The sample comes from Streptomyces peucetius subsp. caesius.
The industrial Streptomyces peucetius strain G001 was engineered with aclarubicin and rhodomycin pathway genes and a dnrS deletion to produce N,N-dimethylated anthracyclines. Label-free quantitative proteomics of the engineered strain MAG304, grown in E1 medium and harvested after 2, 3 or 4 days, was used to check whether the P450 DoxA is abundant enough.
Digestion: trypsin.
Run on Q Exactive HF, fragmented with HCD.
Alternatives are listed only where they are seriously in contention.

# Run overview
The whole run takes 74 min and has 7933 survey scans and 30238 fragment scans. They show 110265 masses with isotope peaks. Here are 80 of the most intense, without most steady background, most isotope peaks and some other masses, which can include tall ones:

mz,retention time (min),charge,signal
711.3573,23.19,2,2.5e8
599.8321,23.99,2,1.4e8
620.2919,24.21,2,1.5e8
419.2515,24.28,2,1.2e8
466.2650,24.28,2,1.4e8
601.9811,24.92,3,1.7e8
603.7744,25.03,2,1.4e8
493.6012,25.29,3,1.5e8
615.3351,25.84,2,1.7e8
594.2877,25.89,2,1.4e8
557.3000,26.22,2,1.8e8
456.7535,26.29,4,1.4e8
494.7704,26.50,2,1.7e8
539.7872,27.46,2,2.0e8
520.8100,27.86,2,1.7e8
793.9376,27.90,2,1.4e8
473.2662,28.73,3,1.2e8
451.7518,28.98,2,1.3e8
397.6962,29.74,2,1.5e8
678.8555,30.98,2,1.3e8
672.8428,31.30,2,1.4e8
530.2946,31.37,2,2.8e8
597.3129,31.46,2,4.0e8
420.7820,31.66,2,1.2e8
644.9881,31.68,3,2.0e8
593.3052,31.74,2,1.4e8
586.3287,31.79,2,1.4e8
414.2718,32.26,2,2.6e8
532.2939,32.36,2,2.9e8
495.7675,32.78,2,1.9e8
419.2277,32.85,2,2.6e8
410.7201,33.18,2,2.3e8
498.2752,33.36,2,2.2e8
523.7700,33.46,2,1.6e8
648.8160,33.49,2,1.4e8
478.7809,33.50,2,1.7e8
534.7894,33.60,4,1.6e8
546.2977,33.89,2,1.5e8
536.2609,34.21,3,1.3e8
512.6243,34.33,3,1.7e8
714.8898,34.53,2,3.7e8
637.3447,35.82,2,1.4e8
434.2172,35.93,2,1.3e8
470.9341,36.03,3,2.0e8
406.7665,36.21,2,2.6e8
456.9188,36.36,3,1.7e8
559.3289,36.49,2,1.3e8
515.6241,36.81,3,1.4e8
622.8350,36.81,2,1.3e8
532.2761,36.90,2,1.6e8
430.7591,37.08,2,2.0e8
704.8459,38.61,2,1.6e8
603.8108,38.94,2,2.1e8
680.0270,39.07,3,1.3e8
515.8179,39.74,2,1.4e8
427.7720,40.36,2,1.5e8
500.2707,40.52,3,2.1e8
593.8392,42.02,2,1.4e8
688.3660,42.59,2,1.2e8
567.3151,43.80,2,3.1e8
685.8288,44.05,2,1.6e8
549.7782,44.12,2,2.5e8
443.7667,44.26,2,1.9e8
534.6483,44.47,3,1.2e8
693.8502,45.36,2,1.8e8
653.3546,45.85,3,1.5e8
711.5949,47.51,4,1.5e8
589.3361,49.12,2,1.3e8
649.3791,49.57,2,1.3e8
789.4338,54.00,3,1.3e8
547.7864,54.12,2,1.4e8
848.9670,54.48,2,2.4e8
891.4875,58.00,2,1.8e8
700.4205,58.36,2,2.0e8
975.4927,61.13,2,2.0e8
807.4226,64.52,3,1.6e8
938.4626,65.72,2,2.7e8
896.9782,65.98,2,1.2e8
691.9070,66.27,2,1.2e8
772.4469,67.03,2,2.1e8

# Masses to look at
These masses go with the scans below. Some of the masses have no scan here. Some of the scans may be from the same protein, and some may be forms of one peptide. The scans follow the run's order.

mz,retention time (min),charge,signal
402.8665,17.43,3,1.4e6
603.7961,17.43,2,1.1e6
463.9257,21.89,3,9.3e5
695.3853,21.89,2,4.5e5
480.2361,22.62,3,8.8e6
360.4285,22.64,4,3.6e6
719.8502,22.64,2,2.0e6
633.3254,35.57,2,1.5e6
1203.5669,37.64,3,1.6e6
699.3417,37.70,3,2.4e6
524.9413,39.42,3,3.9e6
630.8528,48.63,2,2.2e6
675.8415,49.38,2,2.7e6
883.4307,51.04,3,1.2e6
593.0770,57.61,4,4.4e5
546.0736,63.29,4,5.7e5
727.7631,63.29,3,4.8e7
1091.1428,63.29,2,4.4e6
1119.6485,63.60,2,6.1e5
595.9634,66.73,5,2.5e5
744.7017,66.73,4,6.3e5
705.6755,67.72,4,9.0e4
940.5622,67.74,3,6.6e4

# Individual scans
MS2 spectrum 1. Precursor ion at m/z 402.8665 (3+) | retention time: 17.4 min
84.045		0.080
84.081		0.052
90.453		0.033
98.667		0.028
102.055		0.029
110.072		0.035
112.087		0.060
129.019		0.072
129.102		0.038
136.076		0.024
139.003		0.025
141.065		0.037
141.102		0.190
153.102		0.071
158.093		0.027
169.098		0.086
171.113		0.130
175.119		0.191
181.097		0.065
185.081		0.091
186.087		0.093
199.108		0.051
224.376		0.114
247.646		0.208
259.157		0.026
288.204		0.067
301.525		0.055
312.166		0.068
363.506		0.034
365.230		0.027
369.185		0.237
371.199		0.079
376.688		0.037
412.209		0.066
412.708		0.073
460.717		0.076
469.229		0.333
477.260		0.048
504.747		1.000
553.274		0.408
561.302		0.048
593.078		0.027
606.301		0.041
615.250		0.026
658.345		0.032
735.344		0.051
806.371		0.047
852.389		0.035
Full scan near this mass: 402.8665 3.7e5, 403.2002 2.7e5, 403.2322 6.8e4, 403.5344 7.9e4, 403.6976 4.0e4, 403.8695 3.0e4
Annotation: 84.045 -> immonium E-H2O | 102.055 -> immonium E | 112.087 -> immonium R-NH3 | 136.076 -> immonium Y | 141.102 -> PA-CO internal | 158.093 -> y1-NH3+ | 169.098 -> PA internal | 171.113 -> a2+ | 175.119 -> y1+ | 181.097 -> b2-H2O+ | 186.087 -> AN internal | 199.108 -> b2+ | 247.646 -> y3++ | 312.166 -> y4++ | 369.185 -> y9+++ | 376.688 -> y5++ | 412.209 -> y6++ | 460.717 -> y7-NH3++ | 469.229 -> y7++ | 477.260 -> y3-NH3+ | 504.747 -> y8++ | 553.274 -> y9++ | 606.301 -> y4-NH3+ | 735.344 -> y5-NH3+
Call: TPANAEEYRR
Conf.: 99%
Alternative assignments: none found

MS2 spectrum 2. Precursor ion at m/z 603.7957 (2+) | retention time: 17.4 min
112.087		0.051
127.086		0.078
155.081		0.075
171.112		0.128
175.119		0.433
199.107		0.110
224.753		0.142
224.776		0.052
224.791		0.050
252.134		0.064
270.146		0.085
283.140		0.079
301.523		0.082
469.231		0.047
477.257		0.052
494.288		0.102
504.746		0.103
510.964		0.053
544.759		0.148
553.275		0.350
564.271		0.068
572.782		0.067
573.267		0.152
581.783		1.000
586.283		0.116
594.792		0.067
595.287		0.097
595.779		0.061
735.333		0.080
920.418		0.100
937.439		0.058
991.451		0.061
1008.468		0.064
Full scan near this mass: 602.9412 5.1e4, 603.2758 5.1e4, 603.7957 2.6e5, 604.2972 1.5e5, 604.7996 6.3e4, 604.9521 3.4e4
The same neutral mass as scan 1, at another charge and at about the same time. Recurring here: that scan's b2+, y1+, y7++, y8++ and y9++.
Annotation: 112.087 -> immonium R-NH3 | 171.112 -> a2+ | 175.119 -> y1+ | 199.107 -> b2+ | 252.134 -> b3-H2O+ | 270.146 -> b3+ | 283.140 -> PAN internal | 469.231 -> y7++ | 477.257 -> y3-NH3+ | 494.288 -> y3+ | 504.746 -> y8++ | 544.759 -> y9-NH3++ | 553.275 -> y9++ | 594.792 -> parent-H2O++ | 595.287 -> parent-NH3++ | 735.333 -> y5-NH3+ | 920.418 -> y7-NH3+ | 937.439 -> y7+ | 991.451 -> y8-NH3+ | 1008.468 -> y8+
Call: TPANAEEYRR
Conf.: 98%
Alternative assignments: none found

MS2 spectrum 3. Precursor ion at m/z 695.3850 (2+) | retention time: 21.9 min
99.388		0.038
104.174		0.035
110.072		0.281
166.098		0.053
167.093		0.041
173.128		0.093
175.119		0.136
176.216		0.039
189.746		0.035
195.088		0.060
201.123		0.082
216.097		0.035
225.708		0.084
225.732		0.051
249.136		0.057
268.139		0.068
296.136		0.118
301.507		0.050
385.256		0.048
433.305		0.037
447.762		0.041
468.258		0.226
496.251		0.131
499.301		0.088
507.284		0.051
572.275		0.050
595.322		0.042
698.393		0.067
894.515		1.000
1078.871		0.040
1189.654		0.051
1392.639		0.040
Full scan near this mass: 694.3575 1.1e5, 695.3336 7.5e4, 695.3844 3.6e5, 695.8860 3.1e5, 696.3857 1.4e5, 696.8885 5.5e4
Annotation: 110.072 -> immonium H | 167.093 -> GH-CO internal | 173.128 -> a2+ | 175.119 -> y1+ | 195.088 -> GH internal | 201.123 -> b2+ | 296.136 -> TGH internal | 447.762 -> y8++ | 468.258 -> a5+ | 496.251 -> b5+ | 499.301 -> y4+ | 595.322 -> y11++ | 698.393 -> y6+ | 894.515 -> y8+ | 1189.654 -> y11+
Call: TVTGHPVAQPQVR
Conf.: 90%
Alternative assignments: none found

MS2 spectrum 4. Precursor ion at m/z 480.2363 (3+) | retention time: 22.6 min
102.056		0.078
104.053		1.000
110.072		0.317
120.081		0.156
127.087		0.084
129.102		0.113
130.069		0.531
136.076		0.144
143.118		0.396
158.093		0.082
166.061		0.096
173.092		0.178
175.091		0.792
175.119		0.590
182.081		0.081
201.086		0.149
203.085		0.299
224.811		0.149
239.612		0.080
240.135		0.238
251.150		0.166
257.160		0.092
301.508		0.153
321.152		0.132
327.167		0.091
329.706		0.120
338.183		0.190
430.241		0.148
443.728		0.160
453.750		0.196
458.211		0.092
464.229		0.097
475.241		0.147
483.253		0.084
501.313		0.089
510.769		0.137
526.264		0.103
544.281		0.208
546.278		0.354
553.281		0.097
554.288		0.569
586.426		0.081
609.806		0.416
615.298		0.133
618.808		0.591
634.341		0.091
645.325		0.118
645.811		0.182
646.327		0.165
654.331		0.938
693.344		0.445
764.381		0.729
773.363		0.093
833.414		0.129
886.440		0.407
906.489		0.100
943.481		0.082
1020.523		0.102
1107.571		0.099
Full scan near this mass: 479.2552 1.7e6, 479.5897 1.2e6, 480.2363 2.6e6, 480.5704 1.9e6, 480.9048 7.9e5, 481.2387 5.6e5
Annotation: 102.056 -> immonium E | 104.053 -> immonium M | 110.072 -> immonium H | 120.081 -> immonium F | 136.076 -> immonium Y | 158.093 -> y1-NH3+ | 173.092 -> AE-CO internal | 175.091 -> a2+ | 175.119 -> y1+ | 201.086 -> AE internal | 203.085 -> b2+ | 257.160 -> NK(+14.02) internal | 321.152 -> y2-NH3+ | 338.183 -> y2+ | 453.750 -> y7++ | 458.211 -> y3-NH3+ | 475.241 -> y3+ | 510.769 -> y8++ | 546.278 -> y4+ | 554.288 -> y9++ | 609.806 -> y10-H2O++ | 618.808 -> y10++ | 645.325 -> y11-H2O++ | 645.811 -> y11-NH3++ | 654.331 -> y11++ | 693.344 -> y5+ | 764.381 -> y6+ | 906.489 -> y7+ | 1107.571 -> y9+
Call: MAESNK(+14.02)AFAHYR
Conf.: 90%
Alternative assignments: none found

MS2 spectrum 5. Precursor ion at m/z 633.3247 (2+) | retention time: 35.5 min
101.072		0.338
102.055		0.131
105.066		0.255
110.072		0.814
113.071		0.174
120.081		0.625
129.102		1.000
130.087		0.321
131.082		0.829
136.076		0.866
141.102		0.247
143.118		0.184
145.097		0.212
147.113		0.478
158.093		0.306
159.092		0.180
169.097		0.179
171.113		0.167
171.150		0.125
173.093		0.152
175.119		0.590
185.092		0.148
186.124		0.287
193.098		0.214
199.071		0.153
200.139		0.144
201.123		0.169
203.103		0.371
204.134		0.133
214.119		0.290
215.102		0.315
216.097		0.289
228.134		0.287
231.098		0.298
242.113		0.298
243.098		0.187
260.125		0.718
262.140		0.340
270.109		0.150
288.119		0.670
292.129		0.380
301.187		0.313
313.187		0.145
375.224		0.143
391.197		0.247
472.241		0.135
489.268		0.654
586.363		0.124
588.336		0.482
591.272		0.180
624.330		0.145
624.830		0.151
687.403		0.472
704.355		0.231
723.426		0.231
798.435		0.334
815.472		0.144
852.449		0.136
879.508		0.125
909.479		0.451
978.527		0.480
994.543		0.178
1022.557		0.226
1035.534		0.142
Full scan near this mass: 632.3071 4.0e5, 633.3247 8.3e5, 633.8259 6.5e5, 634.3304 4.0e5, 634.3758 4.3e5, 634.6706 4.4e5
Annotation: no assignments
Call: no reliable match

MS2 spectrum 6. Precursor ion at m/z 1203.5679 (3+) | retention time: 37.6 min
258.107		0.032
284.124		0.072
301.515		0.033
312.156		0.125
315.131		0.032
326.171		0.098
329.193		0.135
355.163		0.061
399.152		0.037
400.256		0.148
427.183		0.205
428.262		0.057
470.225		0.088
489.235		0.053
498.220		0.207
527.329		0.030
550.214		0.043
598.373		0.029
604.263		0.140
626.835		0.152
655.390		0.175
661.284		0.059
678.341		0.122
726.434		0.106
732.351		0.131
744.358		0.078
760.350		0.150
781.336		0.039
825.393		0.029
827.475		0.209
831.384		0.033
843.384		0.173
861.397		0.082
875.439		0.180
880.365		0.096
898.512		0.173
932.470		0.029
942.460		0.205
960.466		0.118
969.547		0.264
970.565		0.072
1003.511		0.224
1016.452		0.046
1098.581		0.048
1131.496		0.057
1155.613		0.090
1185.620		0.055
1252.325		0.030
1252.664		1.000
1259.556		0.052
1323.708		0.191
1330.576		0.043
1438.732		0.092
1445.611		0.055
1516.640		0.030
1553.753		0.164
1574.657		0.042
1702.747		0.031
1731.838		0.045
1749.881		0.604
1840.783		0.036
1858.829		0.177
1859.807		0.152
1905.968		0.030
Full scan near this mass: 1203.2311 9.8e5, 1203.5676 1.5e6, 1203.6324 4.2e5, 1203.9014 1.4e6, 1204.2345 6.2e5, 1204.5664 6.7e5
Annotation: 258.107 -> EQ internal | 284.124 -> DAP internal | 312.156 -> PVD internal | 315.131 -> DQA internal | 329.193 -> y3+ | 355.163 -> APGE internal | 399.152 -> DDAP internal | 427.183 -> PVDD internal | 428.262 -> y4+ | 498.220 -> PVDDA internal | 527.329 -> y5+ | 598.373 -> y6+ | 626.835 -> y14++ | 655.390 -> y7+ | 726.434 -> y8+ | 744.358 -> b8+ | 827.475 -> y9+ | 831.384 -> b9+ | 875.439 -> y19++ | 880.365 -> b18++ | 898.512 -> y10+ | 969.547 -> y11+ | 1016.452 -> b11+ | 1098.581 -> y12+ | 1131.496 -> b12+ | 1155.613 -> y13+ | 1252.664 -> y14+ | 1259.556 -> b13+ | 1323.708 -> y15+ | 1330.576 -> b14+ | 1438.732 -> y16+ | 1445.611 -> b15+ | 1553.753 -> y17+ | 1574.657 -> b16+ | 1749.881 -> y19+ | 1840.783 -> b19-H2O+ | 1858.829 -> b19+ | 1905.968 -> y21+
Call: AAAESKGESGQDQADEQGVPVDDAPGEAATAGAVVGPR picked at isotope +1
Conf.: 99%
Alternative assignments: none found

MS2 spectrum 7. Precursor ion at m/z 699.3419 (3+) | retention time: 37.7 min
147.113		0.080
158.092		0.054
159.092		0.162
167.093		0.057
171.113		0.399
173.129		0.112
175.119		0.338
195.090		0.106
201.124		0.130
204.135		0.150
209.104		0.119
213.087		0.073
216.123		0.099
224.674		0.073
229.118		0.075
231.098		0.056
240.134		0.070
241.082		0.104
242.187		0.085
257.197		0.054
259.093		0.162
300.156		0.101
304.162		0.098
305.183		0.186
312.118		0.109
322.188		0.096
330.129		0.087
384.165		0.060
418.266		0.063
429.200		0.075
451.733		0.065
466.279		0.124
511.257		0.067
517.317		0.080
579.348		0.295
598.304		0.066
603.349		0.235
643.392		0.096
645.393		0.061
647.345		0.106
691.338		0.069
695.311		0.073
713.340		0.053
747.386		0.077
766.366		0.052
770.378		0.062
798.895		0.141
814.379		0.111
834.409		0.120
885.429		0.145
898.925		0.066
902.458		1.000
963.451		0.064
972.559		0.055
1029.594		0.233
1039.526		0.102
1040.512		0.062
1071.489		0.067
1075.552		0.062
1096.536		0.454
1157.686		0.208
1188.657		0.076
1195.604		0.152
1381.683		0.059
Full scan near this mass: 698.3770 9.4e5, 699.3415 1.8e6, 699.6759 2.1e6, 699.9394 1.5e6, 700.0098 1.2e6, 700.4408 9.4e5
Annotation: 158.092 -> y1-NH3+ | 159.092 -> immonium W | 171.113 -> b2+ | 173.129 -> TV-CO internal | 175.119 -> y1+ | 201.124 -> TV internal | 229.118 -> VE internal | 231.098 -> EE-CO internal | 241.082 -> EE-H2O internal | 259.093 -> EE internal | 300.156 -> b3+ | 312.118 -> EEA-H2O internal | 330.129 -> EEA internal | 429.200 -> b4+ | 451.733 -> y8++ | 511.257 -> y9-H2O++ | 598.304 -> y11++ | 603.349 -> y5+ | 691.338 -> y12++ | 770.378 -> y14++ | 798.895 -> y15++ | 834.409 -> y16++ | 885.429 -> y8-NH3+ | 898.925 -> y17++ | 902.458 -> y8+ | 963.451 -> y18++ | 1039.526 -> y9+ | 1096.536 -> y10+ | 1195.604 -> y11+ | 1381.683 -> y12+
Call: AVEEAGGTWVGHPSDTVIDR
Conf.: 99%
Alternative assignments: none found
Further peaks fit a co-eluting peptide: IKKGDLVQVITGK, charge 2, m/z 699.94; its peaks: 147.113 -> y1+ | 204.135 -> y2+ | 242.187 -> b2+ | 305.183 -> y3+ | 418.266 -> y4+ | 645.393 -> y6+ | 1029.594 -> y10+ | 1157.686 -> y11+

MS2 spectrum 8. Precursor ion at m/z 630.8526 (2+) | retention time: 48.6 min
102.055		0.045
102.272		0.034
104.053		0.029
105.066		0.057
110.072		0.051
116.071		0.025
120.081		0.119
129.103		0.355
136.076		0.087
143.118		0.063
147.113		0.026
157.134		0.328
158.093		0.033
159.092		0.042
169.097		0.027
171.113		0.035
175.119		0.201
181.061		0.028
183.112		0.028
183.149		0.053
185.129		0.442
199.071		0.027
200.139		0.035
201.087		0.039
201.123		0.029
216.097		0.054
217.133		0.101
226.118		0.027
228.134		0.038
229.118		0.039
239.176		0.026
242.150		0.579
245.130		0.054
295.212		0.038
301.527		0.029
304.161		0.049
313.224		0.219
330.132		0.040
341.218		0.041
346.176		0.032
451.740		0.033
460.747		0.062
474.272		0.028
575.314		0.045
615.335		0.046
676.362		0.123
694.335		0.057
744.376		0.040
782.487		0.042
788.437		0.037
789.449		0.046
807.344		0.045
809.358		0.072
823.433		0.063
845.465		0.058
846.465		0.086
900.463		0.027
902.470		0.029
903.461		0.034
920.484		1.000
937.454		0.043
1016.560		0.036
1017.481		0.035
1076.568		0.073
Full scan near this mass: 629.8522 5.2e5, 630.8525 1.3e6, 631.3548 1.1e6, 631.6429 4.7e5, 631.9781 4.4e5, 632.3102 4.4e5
Annotation: 102.055 -> immonium E | 120.081 -> immonium F | 143.118 -> LG-CO internal | 157.134 -> a2+ | 158.093 -> y1-NH3+ | 171.113 -> LG internal | 175.119 -> y1+ | 183.112 -> TV-H2O internal | 185.129 -> b2+ | 201.087 -> AE internal | 201.123 -> TV internal | 217.133 -> PF-CO internal | 242.150 -> b3+ | 245.130 -> PF internal | 304.161 -> y2+ | 313.224 -> a4+ | 341.218 -> b4+ | 346.176 -> PFT internal | 451.740 -> y8-H2O++ | 460.747 -> y8++ | 474.272 -> y4+ | 575.314 -> y5+ | 676.362 -> y6+ | 823.433 -> y7+ | 902.470 -> y8-H2O+ | 903.461 -> y8-NH3+ | 920.484 -> y8+ | 1076.568 -> y10+
Call: ALGVPFTTVAER
Conf.: 99%
Alternative assignments: none found

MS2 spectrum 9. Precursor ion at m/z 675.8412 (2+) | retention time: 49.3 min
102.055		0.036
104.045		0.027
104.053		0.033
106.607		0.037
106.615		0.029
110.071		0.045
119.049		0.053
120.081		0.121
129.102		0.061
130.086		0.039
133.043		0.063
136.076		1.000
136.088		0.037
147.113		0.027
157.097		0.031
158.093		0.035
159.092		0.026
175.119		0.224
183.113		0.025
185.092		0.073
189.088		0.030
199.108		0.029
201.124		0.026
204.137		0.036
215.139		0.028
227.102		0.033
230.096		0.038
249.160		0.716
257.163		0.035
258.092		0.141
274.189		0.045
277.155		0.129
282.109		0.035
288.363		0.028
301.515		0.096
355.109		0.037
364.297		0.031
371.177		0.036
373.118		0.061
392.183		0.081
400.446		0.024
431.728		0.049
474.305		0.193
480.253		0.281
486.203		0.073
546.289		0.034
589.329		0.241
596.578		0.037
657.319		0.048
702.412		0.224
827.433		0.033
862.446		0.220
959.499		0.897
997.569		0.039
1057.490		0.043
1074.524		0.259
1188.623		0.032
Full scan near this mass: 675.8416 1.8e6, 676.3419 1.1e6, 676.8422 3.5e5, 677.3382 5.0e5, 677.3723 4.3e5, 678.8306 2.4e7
Annotation: 133.043 -> immonium C(cam) | 136.076 -> immonium Y | 158.093 -> y1-NH3+ | 175.119 -> y1+ | 183.113 -> SL-H2O internal | 201.124 -> SL internal | 230.096 -> PC(+57.02)-CO internal | 249.160 -> a2+ | 257.163 -> y2-NH3+ | 258.092 -> PC(+57.02) internal | 274.189 -> y2+ | 277.155 -> b2+ | 371.177 -> PC(+57.02)I internal | 373.118 -> DPC(+57.02) internal | 392.183 -> b3+ | 431.728 -> y7++ | 474.305 -> y4+ | 480.253 -> y8++ | 486.203 -> IDPC(+57.02) internal | 589.329 -> y5+ | 702.412 -> y6+ | 862.446 -> y7+ | 959.499 -> y8+ | 1057.490 -> y9-NH3+ | 1074.524 -> y9+
Call: YIDPC(+57.02)IDSLVR
Conf.: 99%
Alternative assignments: none found

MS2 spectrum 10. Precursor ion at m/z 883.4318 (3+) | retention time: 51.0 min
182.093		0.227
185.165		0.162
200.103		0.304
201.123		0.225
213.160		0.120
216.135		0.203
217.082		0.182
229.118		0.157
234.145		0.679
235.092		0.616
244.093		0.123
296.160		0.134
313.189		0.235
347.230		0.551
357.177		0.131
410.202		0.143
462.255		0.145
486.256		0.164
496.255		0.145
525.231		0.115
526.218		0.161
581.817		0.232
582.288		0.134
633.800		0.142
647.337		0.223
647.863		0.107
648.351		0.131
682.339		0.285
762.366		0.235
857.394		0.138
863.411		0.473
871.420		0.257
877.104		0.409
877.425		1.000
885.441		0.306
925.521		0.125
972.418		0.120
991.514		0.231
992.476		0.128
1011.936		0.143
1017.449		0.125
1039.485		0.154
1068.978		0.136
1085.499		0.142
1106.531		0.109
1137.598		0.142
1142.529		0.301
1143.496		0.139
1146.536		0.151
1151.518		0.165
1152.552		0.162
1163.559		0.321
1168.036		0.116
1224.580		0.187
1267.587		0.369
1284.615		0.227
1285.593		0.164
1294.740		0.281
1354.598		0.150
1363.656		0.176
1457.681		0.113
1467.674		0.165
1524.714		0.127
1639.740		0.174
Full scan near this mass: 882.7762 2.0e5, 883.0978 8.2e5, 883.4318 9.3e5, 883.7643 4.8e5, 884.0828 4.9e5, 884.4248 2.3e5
Annotation: 182.093 -> b2-H2O+ | 200.103 -> b2+ | 201.123 -> SL internal | 216.135 -> y2-H2O+ | 217.082 -> TD internal | 229.118 -> LD internal | 234.145 -> y2+ | 296.160 -> b3-NH3+ | 313.189 -> b3+ | 347.230 -> y3+ | 410.202 -> b4-H2O+ | 462.255 -> y4+ | 496.255 -> y9++ | 525.231 -> b5-H2O+ | 526.218 -> b5-NH3+ | 582.288 -> y11++ | 633.800 -> b11-H2O++ | 647.337 -> y6+ | 682.339 -> y13++ | 762.366 -> y7+ | 863.411 -> y8+ | 877.104 -> parent-H2O+++ | 877.425 -> parent-NH3+++ | 991.514 -> y9+ | 992.476 -> b18-NH3++ | 1039.485 -> b9-NH3+ | 1106.531 -> y10+ | 1142.529 -> b21-NH3++ | 1146.536 -> y11-NH3+ | 1152.552 -> b10-NH3+ | 1163.559 -> y11+ | 1168.036 -> y21++ | 1224.580 -> y22++ | 1267.587 -> b11-NH3+ | 1284.615 -> b11+ | 1354.598 -> b12-NH3+ | 1363.656 -> y13+ | 1467.674 -> b13-NH3+ | 1524.714 -> b14-NH3+ | 1639.740 -> b15-NH3+
Call: QALDDIDRELDSLGDKTDNADLSK picked at isotope +1
Conf.: 99%
Alternative assignments: none found

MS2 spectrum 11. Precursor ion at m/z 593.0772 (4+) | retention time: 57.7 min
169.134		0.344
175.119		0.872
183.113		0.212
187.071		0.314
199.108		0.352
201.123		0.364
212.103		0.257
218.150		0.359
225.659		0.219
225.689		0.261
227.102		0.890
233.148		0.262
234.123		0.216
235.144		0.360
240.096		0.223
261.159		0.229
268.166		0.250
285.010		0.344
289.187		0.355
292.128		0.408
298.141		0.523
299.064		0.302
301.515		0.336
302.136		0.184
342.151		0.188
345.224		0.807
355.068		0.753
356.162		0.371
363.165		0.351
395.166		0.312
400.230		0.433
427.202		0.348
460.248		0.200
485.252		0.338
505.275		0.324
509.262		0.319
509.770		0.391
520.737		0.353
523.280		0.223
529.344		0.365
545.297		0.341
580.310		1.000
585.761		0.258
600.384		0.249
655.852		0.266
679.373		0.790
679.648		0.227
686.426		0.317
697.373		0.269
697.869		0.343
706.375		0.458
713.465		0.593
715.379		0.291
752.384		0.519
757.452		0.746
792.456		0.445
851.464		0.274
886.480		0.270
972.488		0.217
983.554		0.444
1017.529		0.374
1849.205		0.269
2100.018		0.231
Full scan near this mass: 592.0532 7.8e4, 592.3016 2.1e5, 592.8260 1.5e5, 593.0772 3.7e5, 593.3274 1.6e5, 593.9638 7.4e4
Annotation: no assignments
Call: not identified

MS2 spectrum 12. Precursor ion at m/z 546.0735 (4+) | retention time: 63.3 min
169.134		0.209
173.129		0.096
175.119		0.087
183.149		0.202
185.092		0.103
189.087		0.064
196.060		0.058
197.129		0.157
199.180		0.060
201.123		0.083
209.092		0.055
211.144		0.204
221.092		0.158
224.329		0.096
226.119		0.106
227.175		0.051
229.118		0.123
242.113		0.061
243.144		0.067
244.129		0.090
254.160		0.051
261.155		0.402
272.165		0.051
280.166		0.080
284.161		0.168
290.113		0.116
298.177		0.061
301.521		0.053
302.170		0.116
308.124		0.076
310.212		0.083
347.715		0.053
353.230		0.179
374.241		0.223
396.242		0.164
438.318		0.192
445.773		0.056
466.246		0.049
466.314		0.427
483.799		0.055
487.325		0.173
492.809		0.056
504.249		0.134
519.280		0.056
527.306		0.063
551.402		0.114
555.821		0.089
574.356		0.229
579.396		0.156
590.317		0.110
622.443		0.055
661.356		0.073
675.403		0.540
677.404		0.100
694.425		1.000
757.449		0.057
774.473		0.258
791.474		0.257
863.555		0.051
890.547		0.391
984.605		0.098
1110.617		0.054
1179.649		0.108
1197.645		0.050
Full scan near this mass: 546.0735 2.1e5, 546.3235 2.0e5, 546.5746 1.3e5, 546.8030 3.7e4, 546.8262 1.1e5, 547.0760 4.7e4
Annotation: 169.134 -> PV-CO internal | 173.129 -> VT-CO internal | 183.149 -> PL-CO internal | 185.092 -> SP internal | 189.087 -> TS internal | 197.129 -> PV internal | 199.180 -> II-CO internal | 201.123 -> VT internal | 211.144 -> PL internal | 221.092 -> YG internal | 227.175 -> II internal | 229.118 -> ID internal | 242.113 -> GSP internal | 243.144 -> y2-H2O+ | 244.129 -> y2-NH3+ | 254.160 -> b2+ | 261.155 -> y2+ | 280.166 -> SPL-H2O internal | 284.161 -> TSL-H2O internal | 290.113 -> YGS-H2O internal | 298.177 -> SPL internal | 302.170 -> TSL internal | 308.124 -> YGS internal | 310.212 -> PVI internal | 347.715 -> b6++ | 353.230 -> b3+ | 374.241 -> y3+ | 396.242 -> b7++ | 438.318 -> a4+ | 445.773 -> b8++ | 466.314 -> b4+ | 483.799 -> y9-H2O++ | 487.325 -> y4+ | 492.809 -> y9++ | 527.306 -> b9++ | 551.402 -> a5+ | 555.821 -> b10++ | 574.356 -> y5+ | 579.396 -> b5+ | 675.403 -> y6+ | 677.404 -> b6-NH3+ | 694.425 -> b6+ | 757.449 -> y7-NH3+ | 774.473 -> y7+ | 791.474 -> b7+ | 890.547 -> b8+ | 984.605 -> y9+ | 1110.617 -> b10+ | 1179.649 -> b11-H2O+ | 1197.645 -> b11+
Call: RPVIIDPVYGSPLVTSLINK
Conf.: 99%
Alternative assignments: none found

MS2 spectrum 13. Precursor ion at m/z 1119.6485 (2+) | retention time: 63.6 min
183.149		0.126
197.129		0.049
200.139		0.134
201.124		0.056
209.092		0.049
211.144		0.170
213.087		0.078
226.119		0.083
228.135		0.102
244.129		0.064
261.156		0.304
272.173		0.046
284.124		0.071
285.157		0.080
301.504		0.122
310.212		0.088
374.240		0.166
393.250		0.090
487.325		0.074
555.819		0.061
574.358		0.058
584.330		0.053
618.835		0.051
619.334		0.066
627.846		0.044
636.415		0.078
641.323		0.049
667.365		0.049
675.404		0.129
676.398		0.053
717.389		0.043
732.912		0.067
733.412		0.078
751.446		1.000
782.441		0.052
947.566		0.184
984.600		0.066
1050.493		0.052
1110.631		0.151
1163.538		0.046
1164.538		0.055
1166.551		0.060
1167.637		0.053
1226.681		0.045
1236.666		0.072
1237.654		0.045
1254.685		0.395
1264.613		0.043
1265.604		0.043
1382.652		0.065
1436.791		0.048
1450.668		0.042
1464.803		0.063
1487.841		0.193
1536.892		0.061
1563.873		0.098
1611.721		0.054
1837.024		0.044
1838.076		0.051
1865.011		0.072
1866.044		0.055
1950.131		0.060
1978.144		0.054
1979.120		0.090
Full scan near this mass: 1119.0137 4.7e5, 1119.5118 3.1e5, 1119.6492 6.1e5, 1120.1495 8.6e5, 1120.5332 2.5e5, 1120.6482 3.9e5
Annotation: no assignments
Call: not identified

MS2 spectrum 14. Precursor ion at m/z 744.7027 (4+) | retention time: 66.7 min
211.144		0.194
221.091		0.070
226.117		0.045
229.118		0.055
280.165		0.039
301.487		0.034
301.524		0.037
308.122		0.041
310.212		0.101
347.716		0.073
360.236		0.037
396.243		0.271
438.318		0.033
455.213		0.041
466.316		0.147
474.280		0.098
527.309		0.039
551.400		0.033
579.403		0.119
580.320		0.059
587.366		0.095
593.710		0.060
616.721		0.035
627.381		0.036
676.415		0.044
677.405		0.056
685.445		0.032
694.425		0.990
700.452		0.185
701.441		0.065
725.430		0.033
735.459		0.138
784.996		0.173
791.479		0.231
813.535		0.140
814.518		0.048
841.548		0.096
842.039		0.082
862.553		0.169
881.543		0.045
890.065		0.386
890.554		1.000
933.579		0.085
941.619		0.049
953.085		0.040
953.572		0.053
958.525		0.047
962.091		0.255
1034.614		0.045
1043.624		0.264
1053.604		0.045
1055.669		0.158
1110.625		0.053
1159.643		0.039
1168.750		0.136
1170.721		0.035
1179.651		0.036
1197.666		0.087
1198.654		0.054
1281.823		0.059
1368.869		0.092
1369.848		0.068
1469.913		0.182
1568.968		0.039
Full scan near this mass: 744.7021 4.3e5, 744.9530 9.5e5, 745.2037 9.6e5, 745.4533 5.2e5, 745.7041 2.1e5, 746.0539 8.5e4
Relative to scan 12, this peptide measures about 794.52 Da heavier. Recurring here: scan 12's b6+, b6++, b7+, b7++, b8+, b9++, b10+ and b11+. Shifted by that mass: that scan's y2+ to 1055.669 (y9+ here), y3+ to 1168.750 (y10+ here), y4+ to 1281.823 (y11+ here), y5+ to 1368.869 (y12+ here), y6+ to 1469.913 (y13+ here).
Annotation: 211.144 -> PL internal | 221.091 -> YG internal | 229.118 -> ID internal | 308.122 -> YGS internal | 310.212 -> PVI internal | 347.716 -> b6++ | 360.236 -> y3+ | 396.243 -> b7++ | 438.318 -> a4+ | 466.316 -> b4+ | 474.280 -> y4+ | 527.309 -> b9++ | 551.400 -> a5+ | 579.403 -> b5+ | 587.366 -> y5+ | 593.710 -> y16+++ | 676.415 -> b6-H2O+ | 677.405 -> b6-NH3+ | 694.425 -> b6+ | 700.452 -> y6+ | 735.459 -> y13++ | 784.996 -> y14++ | 791.479 -> b7+ | 813.535 -> y7+ | 841.548 -> y15++ | 862.553 -> a8+ | 881.543 -> y16-NH3++ | 890.065 -> y16++ | 890.554 -> b8+ | 933.579 -> y17++ | 941.619 -> y8+ | 953.085 -> y18-H2O++ | 953.572 -> y18-NH3++ | 962.091 -> y18++ | 1034.614 -> y19-H2O++ | 1043.624 -> y19++ | 1053.604 -> b9+ | 1055.669 -> y9+ | 1110.625 -> b10+ | 1168.750 -> y10+ | 1179.651 -> b11-H2O+ | 1197.666 -> b11+ | 1281.823 -> y11+ | 1368.869 -> y12+ | 1469.913 -> y13+ | 1568.968 -> y14+
Call: RPVIIDPVYGSPLVTSLINKILLNGKR
Conf.: 99%
Alternative assignments: none found

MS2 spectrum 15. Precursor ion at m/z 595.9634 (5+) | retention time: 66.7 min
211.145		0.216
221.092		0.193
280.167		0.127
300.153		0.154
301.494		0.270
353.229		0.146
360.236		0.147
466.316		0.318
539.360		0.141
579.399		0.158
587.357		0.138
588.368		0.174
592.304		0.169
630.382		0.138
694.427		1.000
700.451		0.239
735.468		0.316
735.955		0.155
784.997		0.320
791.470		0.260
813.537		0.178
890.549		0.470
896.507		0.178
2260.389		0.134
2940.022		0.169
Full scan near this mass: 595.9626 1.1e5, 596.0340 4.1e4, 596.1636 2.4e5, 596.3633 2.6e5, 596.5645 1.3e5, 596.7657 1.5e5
The same neutral mass as scan 14, at another charge and at about the same time. The peaks in common include that scan's b7+, b8+, y3+, y5+, y6+, y7+, y13++ and y14++.
Annotation: 211.145 -> PL internal | 221.092 -> YG internal | 353.229 -> b3+ | 360.236 -> y3+ | 466.316 -> b4+ | 579.399 -> b5+ | 587.357 -> y5+ | 694.427 -> b6+ | 700.451 -> y6+ | 735.468 -> y13++ | 784.997 -> y14++ | 791.470 -> b7+ | 813.537 -> y7+ | 890.549 -> b8+
Call: RPVIIDPVYGSPLVTSLINKILLNGKR
Conf.: 90%
Alternative assignments: none found

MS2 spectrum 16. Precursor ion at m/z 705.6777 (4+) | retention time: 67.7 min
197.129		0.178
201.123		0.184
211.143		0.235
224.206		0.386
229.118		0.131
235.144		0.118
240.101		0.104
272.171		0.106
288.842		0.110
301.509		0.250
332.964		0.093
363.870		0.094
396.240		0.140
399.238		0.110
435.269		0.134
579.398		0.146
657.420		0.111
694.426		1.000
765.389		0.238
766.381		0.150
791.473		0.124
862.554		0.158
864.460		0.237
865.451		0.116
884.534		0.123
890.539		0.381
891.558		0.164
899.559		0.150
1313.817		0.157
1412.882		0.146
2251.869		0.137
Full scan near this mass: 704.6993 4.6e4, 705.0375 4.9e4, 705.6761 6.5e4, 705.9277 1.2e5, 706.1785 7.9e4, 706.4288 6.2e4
Against scan 15, this peptide measures about 156.10 Da lighter. The peaks in common include that scan's b5+, b6+, b7+ and b8+.
Annotation: 396.240 -> b7++ | 579.398 -> b5+ | 657.420 -> y6+ | 694.426 -> b6+ | 791.473 -> b7+ | 890.539 -> b8+ | 899.559 -> y8+ | 1313.817 -> y12+ | 1412.882 -> y13+
Call: RPVIIDPVYGSPLVTSLINKILLNGK
Conf.: 90%
Alternative assignments: none found

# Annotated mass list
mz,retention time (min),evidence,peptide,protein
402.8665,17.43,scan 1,TPANAEEYRR,-
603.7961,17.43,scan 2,TPANAEEYRR,-
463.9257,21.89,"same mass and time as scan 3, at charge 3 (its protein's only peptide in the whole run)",TVTGHPVAQPQVR,pheA (rests on one peptide)
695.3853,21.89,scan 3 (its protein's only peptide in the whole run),TVTGHPVAQPQVR,pheA (rests on one peptide)
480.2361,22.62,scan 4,MAESNK(+14.02)AFAHYR,rpsG
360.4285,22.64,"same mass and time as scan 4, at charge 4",MAESNK(+14.02)AFAHYR,rpsG
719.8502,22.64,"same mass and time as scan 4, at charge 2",MAESNK(+14.02)AFAHYR,rpsG
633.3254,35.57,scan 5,unknown,-
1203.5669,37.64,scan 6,AAAESKGESGQDQADEQGVPVDDAPGEAATAGAVVGPR picked at isotope +1,-
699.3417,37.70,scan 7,AVEEAGGTWVGHPSDTVIDR,-
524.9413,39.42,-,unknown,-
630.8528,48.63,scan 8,ALGVPFTTVAER,-
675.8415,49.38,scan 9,YIDPC(+57.02)IDSLVR,-
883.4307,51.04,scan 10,QALDDIDRELDSLGDKTDNADLSK picked at isotope +1,-
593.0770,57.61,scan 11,unknown,-
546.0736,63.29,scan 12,RPVIIDPVYGSPLVTSLINK,rpsG
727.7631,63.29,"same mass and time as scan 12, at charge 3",RPVIIDPVYGSPLVTSLINK,rpsG
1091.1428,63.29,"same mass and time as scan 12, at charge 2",RPVIIDPVYGSPLVTSLINK,rpsG
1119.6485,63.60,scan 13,unknown,-
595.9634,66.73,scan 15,RPVIIDPVYGSPLVTSLINKILLNGKR,rpsG
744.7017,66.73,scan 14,RPVIIDPVYGSPLVTSLINKILLNGKR,rpsG
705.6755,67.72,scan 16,RPVIIDPVYGSPLVTSLINKILLNGK,rpsG
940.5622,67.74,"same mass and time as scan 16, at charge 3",RPVIIDPVYGSPLVTSLINKILLNGK,rpsG

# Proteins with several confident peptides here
- Scans 4, 12, 14, 15 and 16: 4 peptides of Small ribosomal subunit protein uS7 (rpsG, A0ABY6I9Y8). These scans cover residues 10-36 and 144-155 of its 156 residues.